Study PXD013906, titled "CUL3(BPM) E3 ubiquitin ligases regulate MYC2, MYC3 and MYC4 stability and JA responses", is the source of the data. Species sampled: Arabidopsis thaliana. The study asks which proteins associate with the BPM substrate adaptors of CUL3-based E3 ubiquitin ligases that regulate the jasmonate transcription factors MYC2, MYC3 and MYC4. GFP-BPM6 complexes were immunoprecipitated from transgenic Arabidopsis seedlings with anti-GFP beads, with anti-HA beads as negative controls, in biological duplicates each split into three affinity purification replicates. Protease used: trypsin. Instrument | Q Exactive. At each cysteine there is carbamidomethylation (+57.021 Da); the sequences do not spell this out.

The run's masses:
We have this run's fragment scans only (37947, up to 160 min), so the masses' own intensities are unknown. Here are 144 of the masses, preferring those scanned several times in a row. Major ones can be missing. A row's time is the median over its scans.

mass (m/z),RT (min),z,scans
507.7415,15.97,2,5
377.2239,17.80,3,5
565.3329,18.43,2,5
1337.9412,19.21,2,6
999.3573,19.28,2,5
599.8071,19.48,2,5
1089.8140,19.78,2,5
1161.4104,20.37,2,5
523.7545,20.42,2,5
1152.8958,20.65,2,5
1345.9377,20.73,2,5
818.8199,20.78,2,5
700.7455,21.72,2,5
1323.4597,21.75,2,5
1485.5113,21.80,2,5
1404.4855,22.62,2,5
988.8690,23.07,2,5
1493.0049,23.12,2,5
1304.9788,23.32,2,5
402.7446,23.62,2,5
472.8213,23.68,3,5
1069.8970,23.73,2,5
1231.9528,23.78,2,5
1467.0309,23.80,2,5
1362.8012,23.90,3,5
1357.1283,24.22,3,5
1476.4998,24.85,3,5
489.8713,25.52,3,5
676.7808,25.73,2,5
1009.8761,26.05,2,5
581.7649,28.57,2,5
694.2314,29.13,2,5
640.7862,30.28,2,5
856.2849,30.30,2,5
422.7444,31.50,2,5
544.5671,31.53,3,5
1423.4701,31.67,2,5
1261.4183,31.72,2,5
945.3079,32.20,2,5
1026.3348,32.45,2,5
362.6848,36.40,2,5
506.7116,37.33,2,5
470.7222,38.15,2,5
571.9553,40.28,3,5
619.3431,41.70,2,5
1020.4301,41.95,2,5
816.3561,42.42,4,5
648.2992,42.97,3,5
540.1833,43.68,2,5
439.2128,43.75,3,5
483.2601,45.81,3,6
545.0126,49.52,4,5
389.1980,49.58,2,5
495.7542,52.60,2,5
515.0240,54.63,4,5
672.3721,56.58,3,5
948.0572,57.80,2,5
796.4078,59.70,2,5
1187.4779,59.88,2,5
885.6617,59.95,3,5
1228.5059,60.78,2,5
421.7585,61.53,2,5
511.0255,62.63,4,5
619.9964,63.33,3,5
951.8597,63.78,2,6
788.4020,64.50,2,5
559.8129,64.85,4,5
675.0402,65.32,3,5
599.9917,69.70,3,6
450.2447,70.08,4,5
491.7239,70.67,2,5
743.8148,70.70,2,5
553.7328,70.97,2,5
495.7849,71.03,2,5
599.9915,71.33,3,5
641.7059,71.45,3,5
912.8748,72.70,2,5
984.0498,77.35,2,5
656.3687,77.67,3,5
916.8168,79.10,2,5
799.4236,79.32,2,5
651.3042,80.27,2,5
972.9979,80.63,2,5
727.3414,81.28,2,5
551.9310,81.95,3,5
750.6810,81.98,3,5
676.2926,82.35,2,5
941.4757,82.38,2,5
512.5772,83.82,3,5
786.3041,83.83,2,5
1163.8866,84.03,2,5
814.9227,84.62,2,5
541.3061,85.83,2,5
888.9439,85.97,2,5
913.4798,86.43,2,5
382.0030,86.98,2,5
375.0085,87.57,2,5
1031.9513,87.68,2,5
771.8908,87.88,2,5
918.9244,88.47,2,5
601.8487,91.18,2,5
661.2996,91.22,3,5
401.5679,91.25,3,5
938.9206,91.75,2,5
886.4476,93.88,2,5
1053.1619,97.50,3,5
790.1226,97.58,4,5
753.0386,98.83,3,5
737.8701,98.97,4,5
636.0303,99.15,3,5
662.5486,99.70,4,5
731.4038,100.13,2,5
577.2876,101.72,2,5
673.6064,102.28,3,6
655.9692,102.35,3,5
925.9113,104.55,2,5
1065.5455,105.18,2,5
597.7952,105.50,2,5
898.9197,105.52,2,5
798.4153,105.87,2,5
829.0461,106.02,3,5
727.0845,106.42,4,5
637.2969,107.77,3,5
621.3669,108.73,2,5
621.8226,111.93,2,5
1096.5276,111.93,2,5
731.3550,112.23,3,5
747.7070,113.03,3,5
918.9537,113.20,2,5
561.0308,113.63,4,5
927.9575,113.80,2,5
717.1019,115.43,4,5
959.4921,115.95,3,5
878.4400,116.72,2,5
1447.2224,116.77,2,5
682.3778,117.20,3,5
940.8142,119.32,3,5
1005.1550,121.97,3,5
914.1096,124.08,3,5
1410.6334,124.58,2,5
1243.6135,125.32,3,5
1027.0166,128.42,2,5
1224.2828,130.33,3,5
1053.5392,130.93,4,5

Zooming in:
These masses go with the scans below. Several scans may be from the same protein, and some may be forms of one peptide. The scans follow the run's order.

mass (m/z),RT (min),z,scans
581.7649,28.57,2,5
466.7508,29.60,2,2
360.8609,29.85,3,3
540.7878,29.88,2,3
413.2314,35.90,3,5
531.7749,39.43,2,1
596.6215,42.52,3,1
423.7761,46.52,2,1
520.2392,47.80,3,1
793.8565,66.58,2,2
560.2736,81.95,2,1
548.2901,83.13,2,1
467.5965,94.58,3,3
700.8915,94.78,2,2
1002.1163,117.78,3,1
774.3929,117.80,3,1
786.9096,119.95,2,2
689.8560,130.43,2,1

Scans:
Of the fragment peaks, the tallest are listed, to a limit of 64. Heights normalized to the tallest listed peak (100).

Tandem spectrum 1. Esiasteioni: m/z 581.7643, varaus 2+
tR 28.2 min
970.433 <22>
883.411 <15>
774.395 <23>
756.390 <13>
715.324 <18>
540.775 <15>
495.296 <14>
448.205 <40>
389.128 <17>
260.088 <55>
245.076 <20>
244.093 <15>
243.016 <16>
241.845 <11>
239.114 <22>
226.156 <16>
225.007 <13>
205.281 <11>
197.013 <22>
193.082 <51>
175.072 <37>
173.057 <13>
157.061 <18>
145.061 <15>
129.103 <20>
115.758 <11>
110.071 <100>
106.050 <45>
Marked peaks: y1+ at 106.05; b2+ at 145.06; GD internal at 173.06; y2-H2O+ at 175.07; y2+ at 193.08; PK internal at 226.16; DE internal at 245.08; b3+ at 260.09; b4+ at 389.13; y5+ at 448.21; PKTPA internal at 495.30; b7+ at 715.32; y8-H2O+ at 756.39; y8+ at 774.40; b9+ at 883.41; b10+ at 970.43
Hits: {"SGDEPKTPASSS": 0.99}

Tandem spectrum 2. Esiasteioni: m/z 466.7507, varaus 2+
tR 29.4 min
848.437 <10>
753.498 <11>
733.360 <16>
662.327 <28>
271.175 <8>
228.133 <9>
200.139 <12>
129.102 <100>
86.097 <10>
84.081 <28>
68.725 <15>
Marked peaks: imm K-NH3 at 84.08; y1-H2O+ at 129.10; b2+ at 200.14; b3+ at 271.18; y6+ at 662.33; y7+ at 733.36
Hits: {"KAAWQGGSK": 0.90, "AKAPENFR": 0.05}

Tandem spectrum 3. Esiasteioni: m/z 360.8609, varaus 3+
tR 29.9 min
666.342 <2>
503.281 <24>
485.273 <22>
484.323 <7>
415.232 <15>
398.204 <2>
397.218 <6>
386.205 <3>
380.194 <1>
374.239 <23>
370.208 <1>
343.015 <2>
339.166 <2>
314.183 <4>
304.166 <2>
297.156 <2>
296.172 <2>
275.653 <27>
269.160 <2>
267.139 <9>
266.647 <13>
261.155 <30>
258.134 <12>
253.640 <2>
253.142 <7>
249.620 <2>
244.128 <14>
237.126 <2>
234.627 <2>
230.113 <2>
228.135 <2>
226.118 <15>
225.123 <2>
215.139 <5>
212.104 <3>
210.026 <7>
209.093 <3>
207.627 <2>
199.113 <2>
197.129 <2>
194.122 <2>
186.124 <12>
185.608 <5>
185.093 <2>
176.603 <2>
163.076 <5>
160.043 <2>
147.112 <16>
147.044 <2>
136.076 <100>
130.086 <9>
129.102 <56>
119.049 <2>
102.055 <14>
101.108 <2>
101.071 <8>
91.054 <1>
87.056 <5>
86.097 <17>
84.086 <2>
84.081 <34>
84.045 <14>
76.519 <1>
Marked peaks: imm E-H2O at 84.05; imm K-NH3 at 84.08; imm L/I at 86.10; imm N at 87.06; imm Q at 101.07; imm K at 101.11; imm E at 102.06; y1-H2O+ at 129.10; y1-NH3+ at 130.09; imm Y at 136.08; y1+ at 147.11; b2+ at 186.12; b4-H2O++ at 199.11; QT-H2O internal at 212.10; LN internal at 228.14; QT internal at 230.11; y2-NH3+ at 244.13; y2+ at 261.16; b3-H2O+ at 296.17; b3-NH3+ at 297.16; b3+ at 314.18; y3+ at 374.24; b4-H2O+ at 397.22; b4-NH3+ at 398.20; b4+ at 415.23; y4-H2O+ at 485.27; y4+ at 503.28; y5+ at 666.34
Hits: {"GKQTYELNK": 0.99}

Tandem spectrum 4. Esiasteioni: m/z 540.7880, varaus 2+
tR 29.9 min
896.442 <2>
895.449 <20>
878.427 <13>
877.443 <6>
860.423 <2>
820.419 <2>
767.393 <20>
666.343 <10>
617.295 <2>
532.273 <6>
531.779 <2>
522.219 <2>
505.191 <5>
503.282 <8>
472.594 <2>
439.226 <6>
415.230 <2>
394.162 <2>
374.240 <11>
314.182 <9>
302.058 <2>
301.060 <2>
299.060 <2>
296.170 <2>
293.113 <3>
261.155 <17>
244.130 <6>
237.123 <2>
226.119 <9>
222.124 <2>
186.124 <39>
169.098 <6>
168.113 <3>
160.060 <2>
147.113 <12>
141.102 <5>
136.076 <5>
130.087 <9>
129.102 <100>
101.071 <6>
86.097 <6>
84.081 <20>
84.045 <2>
Same neutral mass as scan 3, at another charge and at about the same time. Recurring here: that scan's b2+, b3+, b4+, y1+, y2+, y3+, y4+ and y5+.
Marked peaks: imm E-H2O at 84.05; imm K-NH3 at 84.08; imm L/I at 86.10; imm Q at 101.07; y1-H2O+ at 129.10; y1-NH3+ at 130.09; imm Y at 136.08; y1+ at 147.11; b2-H2O+ at 168.11; b2-NH3+ at 169.10; b2+ at 186.12; y2-NH3+ at 244.13; y2+ at 261.16; YE internal at 293.11; b3-H2O+ at 296.17; b3+ at 314.18; y3+ at 374.24; TYE internal at 394.16; b4+ at 415.23; y7-H2O++ at 439.23; y4+ at 503.28; QTYE internal at 522.22; precursor-H2O++ at 531.78; precursor-NH3++ at 532.27; y5+ at 666.34; y6+ at 767.39; b7+ at 820.42; y7-H2O+ at 877.44; y7-NH3+ at 878.43; y7+ at 895.45
Hits: {"GKQTYELNK": 0.99}

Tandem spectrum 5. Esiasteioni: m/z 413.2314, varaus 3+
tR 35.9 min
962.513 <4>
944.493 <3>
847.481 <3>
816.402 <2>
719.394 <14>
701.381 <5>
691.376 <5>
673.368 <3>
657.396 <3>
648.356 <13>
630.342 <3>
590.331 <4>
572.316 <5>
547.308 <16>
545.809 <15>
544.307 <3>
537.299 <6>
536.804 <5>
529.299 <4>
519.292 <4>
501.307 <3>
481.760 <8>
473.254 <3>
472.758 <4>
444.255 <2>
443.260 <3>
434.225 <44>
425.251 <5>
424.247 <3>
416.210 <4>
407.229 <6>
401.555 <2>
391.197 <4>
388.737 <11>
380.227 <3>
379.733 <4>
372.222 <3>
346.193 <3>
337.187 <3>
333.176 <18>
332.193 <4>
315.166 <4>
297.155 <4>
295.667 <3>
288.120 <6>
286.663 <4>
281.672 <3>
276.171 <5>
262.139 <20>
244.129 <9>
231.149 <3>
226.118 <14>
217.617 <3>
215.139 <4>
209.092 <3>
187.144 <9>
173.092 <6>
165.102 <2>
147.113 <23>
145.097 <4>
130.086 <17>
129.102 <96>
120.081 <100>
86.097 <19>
Marked peaks: imm L/I at 86.10; imm F at 120.08; y1-H2O+ at 129.10; y1-NH3+ at 130.09; y1+ at 147.11; y4++ at 217.62; EAS internal at 288.12; b6-H2O++ at 337.19; b6++ at 346.19; precursor-H2O+++ at 407.23; y4-H2O+ at 416.21; y4+ at 434.23; y5-H2O+ at 529.30; y5+ at 547.31; b6-H2O+ at 673.37; b6+ at 691.38
Hits: {"KSKEFALEASK": 0.90}

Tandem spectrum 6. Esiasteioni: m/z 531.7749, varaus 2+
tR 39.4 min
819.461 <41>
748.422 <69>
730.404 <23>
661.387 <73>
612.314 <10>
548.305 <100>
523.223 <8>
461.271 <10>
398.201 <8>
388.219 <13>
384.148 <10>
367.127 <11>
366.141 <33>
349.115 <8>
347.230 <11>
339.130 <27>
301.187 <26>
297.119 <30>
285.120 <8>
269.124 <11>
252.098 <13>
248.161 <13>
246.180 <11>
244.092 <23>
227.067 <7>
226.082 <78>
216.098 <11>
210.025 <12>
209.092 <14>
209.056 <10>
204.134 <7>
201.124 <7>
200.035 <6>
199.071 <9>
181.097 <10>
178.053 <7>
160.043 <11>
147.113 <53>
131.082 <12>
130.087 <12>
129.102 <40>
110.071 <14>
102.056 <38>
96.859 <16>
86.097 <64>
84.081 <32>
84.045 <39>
Marked peaks: imm E-H2O at 84.05; imm K-NH3 at 84.08; imm L/I at 86.10; a1+ at 102.06; y1-H2O+ at 129.10; y1-NH3+ at 130.09; y1+ at 147.11; SL internal at 201.12; a2+ at 216.10; b2-H2O+ at 226.08; b2-NH3+ at 227.07; b2+ at 244.09; y2+ at 246.18; b3-H2O+ at 297.12; y3+ at 347.23; b4-H2O+ at 384.15; y4+ at 461.27; y5+ at 548.31; y6+ at 661.39; y7-H2O+ at 730.40; y7+ at 748.42; y8+ at 819.46
Hits: {"ENASLSNTVK": 0.99}

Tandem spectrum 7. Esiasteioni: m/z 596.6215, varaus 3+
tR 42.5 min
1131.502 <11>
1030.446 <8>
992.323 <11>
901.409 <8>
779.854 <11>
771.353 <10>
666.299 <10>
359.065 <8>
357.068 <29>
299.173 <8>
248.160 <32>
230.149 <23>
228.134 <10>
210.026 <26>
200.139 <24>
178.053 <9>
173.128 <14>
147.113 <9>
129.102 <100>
Marked peaks: y1-H2O+ at 129.10; y1+ at 147.11; b2+ at 230.15; y2+ at 248.16; NLA internal at 299.17; y11++ at 666.30; y13++ at 779.85; y7+ at 901.41; y8+ at 1030.45; y9+ at 1131.50
Hits: {"TKNLAETESCYKDTK": 0.99}

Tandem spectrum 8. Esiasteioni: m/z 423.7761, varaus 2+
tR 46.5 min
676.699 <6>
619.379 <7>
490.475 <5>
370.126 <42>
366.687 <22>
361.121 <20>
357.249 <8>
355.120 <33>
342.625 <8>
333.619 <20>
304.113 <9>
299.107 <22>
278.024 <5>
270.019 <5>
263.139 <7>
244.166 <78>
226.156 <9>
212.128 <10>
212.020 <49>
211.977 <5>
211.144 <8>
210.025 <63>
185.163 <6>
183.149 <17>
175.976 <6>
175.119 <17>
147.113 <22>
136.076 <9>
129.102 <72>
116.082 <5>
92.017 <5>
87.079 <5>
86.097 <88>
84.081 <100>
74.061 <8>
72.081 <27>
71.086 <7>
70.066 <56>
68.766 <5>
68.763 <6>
Marked peaks: imm P at 70.07; imm V at 72.08; imm K-NH3 at 84.08; imm L/I at 86.10; y1-H2O+ at 129.10; imm Y at 136.08; y1+ at 147.11; b2-NH3+ at 211.14; y2-H2O+ at 226.16; y2+ at 244.17; y3+ at 357.25; y5+ at 619.38
Hits: {"KVYVLPK": 0.60}

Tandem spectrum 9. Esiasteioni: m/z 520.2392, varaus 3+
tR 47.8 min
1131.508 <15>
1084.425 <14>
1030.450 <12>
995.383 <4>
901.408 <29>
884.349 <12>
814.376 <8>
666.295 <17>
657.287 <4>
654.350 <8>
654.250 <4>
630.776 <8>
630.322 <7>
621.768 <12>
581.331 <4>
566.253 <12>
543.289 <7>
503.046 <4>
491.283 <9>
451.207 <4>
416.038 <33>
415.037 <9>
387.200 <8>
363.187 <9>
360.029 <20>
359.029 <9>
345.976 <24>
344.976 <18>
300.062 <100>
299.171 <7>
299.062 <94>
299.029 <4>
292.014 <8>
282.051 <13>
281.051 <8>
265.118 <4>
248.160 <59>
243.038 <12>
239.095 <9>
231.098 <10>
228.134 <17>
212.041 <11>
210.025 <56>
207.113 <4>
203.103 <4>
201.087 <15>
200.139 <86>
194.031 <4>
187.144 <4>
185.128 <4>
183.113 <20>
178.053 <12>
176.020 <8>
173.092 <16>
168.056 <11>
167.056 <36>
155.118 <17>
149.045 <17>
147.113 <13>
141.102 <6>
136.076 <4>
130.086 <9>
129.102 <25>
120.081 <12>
Against scan 7, this peptide measures about 229.15 Da lighter. Recurring here: scan 7's y1+, y2+, y7+, y8+, y9+ and y11++.
Marked peaks: y1-H2O+ at 129.10; y1-NH3+ at 130.09; imm Y at 136.08; y1+ at 147.11; y3-H2O++ at 173.09; a2+ at 200.14; b2+ at 228.13; y2+ at 248.16; b3+ at 299.17; y3+ at 363.19; y7++ at 451.21; y4+ at 491.28; y9++ at 566.25; y10-H2O++ at 621.77; y10++ at 630.78; y5+ at 654.35; y11-H2O++ at 657.29; y11++ at 666.30; y6+ at 814.38; y7+ at 901.41; y8+ at 1030.45; y9+ at 1131.51
Hits: {"NLAETESCYKDTK": 0.99}

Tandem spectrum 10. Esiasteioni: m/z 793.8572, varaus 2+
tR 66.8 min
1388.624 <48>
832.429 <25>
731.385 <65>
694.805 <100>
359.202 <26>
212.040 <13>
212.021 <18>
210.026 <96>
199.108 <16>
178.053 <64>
Marked peaks: b2+ at 199.11; y3+ at 359.20; y12++ at 694.81; y6+ at 731.39; y7+ at 832.43; y12+ at 1388.62
Hits: {"PTPNDDDTPFQPSR": 0.90}

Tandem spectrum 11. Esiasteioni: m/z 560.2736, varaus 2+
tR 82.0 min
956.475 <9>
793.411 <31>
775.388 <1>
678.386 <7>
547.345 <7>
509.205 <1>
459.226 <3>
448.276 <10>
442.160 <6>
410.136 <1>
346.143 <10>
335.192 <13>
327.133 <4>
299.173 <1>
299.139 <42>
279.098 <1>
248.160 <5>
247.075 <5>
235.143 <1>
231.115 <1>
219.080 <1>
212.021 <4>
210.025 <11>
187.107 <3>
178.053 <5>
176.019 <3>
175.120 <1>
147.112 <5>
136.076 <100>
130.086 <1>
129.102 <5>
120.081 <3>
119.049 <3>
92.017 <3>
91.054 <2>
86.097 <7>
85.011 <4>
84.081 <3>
Marked peaks: imm K-NH3 at 84.08; imm L/I at 86.10; y1-H2O+ at 129.10; y1-NH3+ at 130.09; imm Y at 136.08; y1+ at 147.11; DM-CO internal at 219.08; MV internal at 231.12; DM internal at 247.08; y2+ at 248.16; YD internal at 279.10; a2+ at 299.14; b2+ at 327.13; y3+ at 335.19; DMV internal at 346.14; YDM internal at 410.14; b3+ at 442.16; y4+ at 448.28; DMVL internal at 459.23; YDMV internal at 509.21; y5+ at 547.35; y6+ at 678.39; y7+ at 793.41; y8+ at 956.48
Hits: {"YYDMVLSTK": 0.99}

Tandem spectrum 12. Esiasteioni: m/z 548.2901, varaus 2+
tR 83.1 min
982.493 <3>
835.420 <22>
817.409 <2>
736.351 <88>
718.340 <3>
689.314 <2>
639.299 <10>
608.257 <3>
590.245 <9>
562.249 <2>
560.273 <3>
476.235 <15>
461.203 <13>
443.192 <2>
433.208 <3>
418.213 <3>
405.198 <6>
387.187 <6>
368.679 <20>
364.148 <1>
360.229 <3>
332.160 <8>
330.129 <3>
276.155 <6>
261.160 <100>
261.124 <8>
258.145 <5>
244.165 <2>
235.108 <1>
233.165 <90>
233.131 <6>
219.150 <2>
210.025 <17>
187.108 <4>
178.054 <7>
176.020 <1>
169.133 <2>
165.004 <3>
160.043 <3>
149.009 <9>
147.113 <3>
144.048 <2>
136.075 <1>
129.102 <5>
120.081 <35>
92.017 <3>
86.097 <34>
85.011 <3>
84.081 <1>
Marked peaks: imm K-NH3 at 84.08; imm L/I at 86.10; imm F at 120.08; y1-H2O+ at 129.10; imm Y at 136.08; y1+ at 147.11; a2+ at 233.17; YA internal at 235.11; y2-H2O+ at 258.15; PY internal at 261.12; b2+ at 261.16; y2+ at 276.16; AEE internal at 330.13; PYA internal at 332.16; b3+ at 360.23; YAE internal at 364.15; y6++ at 368.68; y3-H2O+ at 387.19; y3+ at 405.20; y7++ at 418.21; PYAE internal at 461.20; y4+ at 476.24; PYAEE internal at 590.25; y5+ at 639.30; y6-H2O+ at 718.34; y6+ at 736.35; y7-H2O+ at 817.41; y7+ at 835.42; y8+ at 982.49
Hits: {"LFVPYAEEK": 0.99}

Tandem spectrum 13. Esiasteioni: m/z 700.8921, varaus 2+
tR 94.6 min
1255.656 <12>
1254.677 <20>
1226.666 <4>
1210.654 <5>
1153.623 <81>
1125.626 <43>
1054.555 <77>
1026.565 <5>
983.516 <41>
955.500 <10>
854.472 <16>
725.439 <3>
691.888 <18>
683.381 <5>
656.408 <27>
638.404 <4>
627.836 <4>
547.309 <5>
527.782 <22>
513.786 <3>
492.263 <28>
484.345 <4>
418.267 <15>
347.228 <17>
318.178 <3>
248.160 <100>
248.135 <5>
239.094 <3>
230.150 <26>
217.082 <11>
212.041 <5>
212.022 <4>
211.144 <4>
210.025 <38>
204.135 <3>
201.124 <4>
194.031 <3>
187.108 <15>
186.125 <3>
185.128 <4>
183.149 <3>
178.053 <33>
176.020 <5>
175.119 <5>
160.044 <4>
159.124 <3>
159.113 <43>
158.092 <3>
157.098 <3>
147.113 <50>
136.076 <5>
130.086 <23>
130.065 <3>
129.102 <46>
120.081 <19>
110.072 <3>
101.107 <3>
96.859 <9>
Marked peaks: imm K at 101.11; a2+ at 129.10; y1-NH3+ at 130.09; y1+ at 147.11; b2+ at 157.10; a3+ at 186.13; VT internal at 201.12; y2-H2O+ at 230.15; y2+ at 248.16; y3+ at 347.23; y4+ at 418.27; b9++ at 492.26; b10++ at 527.78; y5+ at 547.31; b12++ at 627.84; precursor-H2O++ at 691.89; b7+ at 725.44; b8+ at 854.47; b9+ at 983.52; a10+ at 1026.57; b10+ at 1054.56; a11+ at 1125.63; b11+ at 1153.62; y11-H2O+ at 1226.67; b12+ at 1254.68
Hits: {"VGGLRELEEAVTK": 0.99}

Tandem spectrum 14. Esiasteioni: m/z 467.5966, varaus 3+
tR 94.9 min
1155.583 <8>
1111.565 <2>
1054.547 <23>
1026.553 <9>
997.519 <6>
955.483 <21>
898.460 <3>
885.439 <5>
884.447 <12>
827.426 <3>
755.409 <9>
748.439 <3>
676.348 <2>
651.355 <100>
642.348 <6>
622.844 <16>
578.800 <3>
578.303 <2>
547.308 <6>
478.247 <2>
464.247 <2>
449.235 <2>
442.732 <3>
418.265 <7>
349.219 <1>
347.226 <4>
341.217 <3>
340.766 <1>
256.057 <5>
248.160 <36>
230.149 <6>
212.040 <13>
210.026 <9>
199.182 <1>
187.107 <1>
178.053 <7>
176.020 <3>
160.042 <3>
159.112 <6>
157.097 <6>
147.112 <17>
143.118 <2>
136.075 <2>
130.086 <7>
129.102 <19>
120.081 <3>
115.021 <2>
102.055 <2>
Same neutral mass as scan 13, at another charge and at about the same time. Shared peaks include scan 13's b2+, b10+, y1+, y2+, y3+, y4+ and y5+.
Marked peaks: imm E at 102.06; a2+ at 129.10; y1-NH3+ at 130.09; y1+ at 147.11; b2+ at 157.10; y2-H2O+ at 230.15; y2+ at 248.16; y3+ at 347.23; y4+ at 418.27; y5+ at 547.31; y11++ at 622.84; y12-H2O++ at 642.35; y12++ at 651.36; y6+ at 676.35; a10+ at 1026.55; b10+ at 1054.55
Hits: {"VGGLRELEEAVTK": 0.99}

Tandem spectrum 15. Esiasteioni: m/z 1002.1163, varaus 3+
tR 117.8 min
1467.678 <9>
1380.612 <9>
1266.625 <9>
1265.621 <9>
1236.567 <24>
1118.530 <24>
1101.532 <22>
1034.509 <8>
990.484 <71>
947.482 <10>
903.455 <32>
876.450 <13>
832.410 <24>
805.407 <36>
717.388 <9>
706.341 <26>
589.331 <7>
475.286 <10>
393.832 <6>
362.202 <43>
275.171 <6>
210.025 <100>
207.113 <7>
Marked peaks: a2+ at 207.11; y2+ at 275.17; y3+ at 362.20; y4+ at 475.29; y5+ at 589.33; b6+ at 706.34; y6+ at 717.39; b7+ at 805.41; y7+ at 832.41; b8+ at 876.45; y8+ at 903.46; b9+ at 947.48; y9+ at 990.48; b10+ at 1034.51; y10-NH3+ at 1101.53; y10+ at 1118.53; b12+ at 1236.57; y11+ at 1265.62; y11+ isotope at 1266.63; y12+ at 1380.61; y13+ at 1467.68
Hits: {"SFDDKIVAASSDWDSDFQSADQNLSQK": 0.99}

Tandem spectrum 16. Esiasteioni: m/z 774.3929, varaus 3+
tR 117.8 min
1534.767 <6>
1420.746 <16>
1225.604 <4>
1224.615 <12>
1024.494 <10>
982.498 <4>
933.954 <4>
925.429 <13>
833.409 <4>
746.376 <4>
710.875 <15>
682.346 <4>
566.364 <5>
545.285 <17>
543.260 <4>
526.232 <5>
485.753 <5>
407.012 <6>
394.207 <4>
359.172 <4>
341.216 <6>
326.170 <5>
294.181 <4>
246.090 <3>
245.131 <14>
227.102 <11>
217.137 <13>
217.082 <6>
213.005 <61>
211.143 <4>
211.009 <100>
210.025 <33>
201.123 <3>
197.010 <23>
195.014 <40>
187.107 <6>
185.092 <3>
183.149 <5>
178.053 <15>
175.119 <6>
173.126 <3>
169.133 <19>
Marked peaks: y1+ at 175.12; a2+ at 217.14; b2+ at 245.13; b3+ at 359.17; b5-NH3+ at 526.23; b5+ at 543.26; y4+ at 545.29; y5+ at 682.35; y12++ at 710.88; y14++ at 833.41; y7+ at 925.43; y8+ at 1024.49; y10+ at 1224.62; y12+ at 1420.75; y13+ at 1534.77
Hits: {"LMNPSLMNPVSLVENHPLCR": 0.99}

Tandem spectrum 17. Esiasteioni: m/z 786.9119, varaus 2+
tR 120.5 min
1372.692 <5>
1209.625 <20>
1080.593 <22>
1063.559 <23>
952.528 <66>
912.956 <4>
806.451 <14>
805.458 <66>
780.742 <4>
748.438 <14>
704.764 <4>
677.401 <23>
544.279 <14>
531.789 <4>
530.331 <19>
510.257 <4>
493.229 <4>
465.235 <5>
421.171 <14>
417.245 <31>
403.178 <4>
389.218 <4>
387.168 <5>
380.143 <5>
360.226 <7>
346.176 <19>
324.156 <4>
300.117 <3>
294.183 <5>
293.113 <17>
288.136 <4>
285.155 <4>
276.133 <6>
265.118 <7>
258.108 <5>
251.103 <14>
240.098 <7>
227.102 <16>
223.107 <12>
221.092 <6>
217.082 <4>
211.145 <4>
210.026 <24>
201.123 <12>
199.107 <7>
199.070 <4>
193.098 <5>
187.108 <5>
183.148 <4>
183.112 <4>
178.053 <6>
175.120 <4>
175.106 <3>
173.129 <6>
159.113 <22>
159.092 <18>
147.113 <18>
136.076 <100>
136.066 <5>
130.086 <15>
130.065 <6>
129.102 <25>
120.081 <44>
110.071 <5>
Marked peaks: imm F at 120.08; y1-H2O+ at 129.10; y1-NH3+ at 130.09; imm Y at 136.08; y1+ at 147.11; a2+ at 173.13; b2-H2O+ at 183.11; b2+ at 201.12; SY-CO internal at 223.11; EQ-H2O internal at 240.10; SY internal at 251.10; EQ internal at 258.11; YE-CO internal at 265.12; QF internal at 276.13; LGN internal at 285.16; YE internal at 293.11; b3-H2O+ at 346.18; y3+ at 360.23; GAFL internal at 389.22; y4+ at 417.25; YEQ internal at 421.17; a4+ at 465.24; b4+ at 493.23; y5+ at 530.33; y6+ at 677.40; y7+ at 748.44; y8+ at 805.46; y9+ at 952.53; y10-NH3+ at 1063.56; y10+ at 1080.59; y11+ at 1209.63; y12+ at 1372.69
Hits: {"LSYEQFGAFLGNVK": 0.90}

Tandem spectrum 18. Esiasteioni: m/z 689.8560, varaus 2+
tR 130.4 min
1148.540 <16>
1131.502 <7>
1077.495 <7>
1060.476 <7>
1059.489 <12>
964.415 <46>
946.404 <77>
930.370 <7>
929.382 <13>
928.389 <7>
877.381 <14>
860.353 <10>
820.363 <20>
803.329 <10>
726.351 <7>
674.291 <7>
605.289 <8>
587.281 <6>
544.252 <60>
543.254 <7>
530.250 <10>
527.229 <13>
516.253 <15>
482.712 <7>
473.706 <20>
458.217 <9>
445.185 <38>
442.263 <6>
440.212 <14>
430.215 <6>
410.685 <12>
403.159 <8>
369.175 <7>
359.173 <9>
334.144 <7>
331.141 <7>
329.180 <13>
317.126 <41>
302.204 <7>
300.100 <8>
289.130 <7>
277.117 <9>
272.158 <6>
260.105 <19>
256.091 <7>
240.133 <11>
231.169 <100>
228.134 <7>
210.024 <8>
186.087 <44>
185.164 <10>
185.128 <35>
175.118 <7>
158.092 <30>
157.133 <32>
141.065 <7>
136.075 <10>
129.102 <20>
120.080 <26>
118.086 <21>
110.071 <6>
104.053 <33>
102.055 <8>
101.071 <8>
Marked peaks: imm Q at 101.07; imm E at 102.06; imm M at 104.05; y1+ at 118.09; imm F at 120.08; LA-CO internal at 157.13; a2+ at 158.09; LA internal at 185.13; b2+ at 186.09; QV internal at 228.13; y2+ at 231.17; MQ internal at 260.11; SLA internal at 272.16; FE internal at 277.12; a3+ at 289.13; b3-NH3+ at 300.10; y3+ at 302.20; b3+ at 317.13; GSLA internal at 329.18; AMQ internal at 331.14; MQV internal at 359.17; b4+ at 445.19; b5-NH3+ at 527.23; b5+ at 544.25; b6-NH3+ at 674.29; b7-NH3+ at 803.33; b7+ at 820.36; b8-NH3+ at 860.35; b8+ at 877.38; b9-H2O+ at 946.40; b9+ at 964.42; b10-H2O+ at 1059.49; b10-NH3+ at 1060.48; b10+ at 1077.50; b11-NH3+ at 1131.50; b11+ at 1148.54
Hits: {"NAMQVFEGSLALV": 0.99}

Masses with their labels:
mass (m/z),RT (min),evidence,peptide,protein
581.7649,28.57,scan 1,SGDEPKTPASSS,HSBP
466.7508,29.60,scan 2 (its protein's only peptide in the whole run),KAAWQGGSK,PTM (rests on one peptide)
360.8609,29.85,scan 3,GKQTYELNK,PNSB1
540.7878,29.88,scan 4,GKQTYELNK,PNSB1
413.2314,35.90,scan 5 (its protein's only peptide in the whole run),KSKEFALEASK,T6L1.21 (rests on one peptide)
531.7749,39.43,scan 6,ENASLSNTVK,At4g15545
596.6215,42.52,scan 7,TKNLAETESCYKDTK,PNSL3
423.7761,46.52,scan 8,KVYVLPK (uncertain),"SAHH1 (or a close relative), if the peptide is right"
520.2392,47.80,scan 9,NLAETESCYKDTK,PNSL3
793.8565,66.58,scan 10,PTPNDDDTPFQPSR,At4g15545
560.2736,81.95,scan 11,YYDMVLSTK,PNSB1
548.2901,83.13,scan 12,LFVPYAEEK,PNSB1
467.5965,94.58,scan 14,VGGLRELEEAVTK,PNSB4
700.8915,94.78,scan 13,VGGLRELEEAVTK,PNSB4
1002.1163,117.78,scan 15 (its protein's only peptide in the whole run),SFDDKIVAASSDWDSDFQSADQNLSQK,F21C20.70 (rests on one peptide)
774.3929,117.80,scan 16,LMNPSLMNPVSLVENHPLCR,TOC159
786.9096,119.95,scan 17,LSYEQFGAFLGNVK,At4g15545
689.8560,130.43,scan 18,NAMQVFEGSLALV,PNSB1

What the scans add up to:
- Scans 3, 4, 11, 12 and 18: 4 peptides of Photosynthetic NDH subunit of subcomplex B 1, chloroplastic (PNSB1, Q9S9N6). These scans cover residues 156-164, 195-203, 418-426 and 449-461 of its 461 residues.
- Scans 6, 10 and 17: 3 peptides of Uncharacterized protein At4g15545 (At4g15545, Q93W28). These scans cover residues 110-119, 155-168 and 284-297 of its 337 residues.
- Scans 7 and 9: 2 peptides of Photosynthetic NDH subunit of lumenal location 3, chloroplastic (PNSL3, Q9SGH4). These scans cover residues 195-209 of its 220 residues.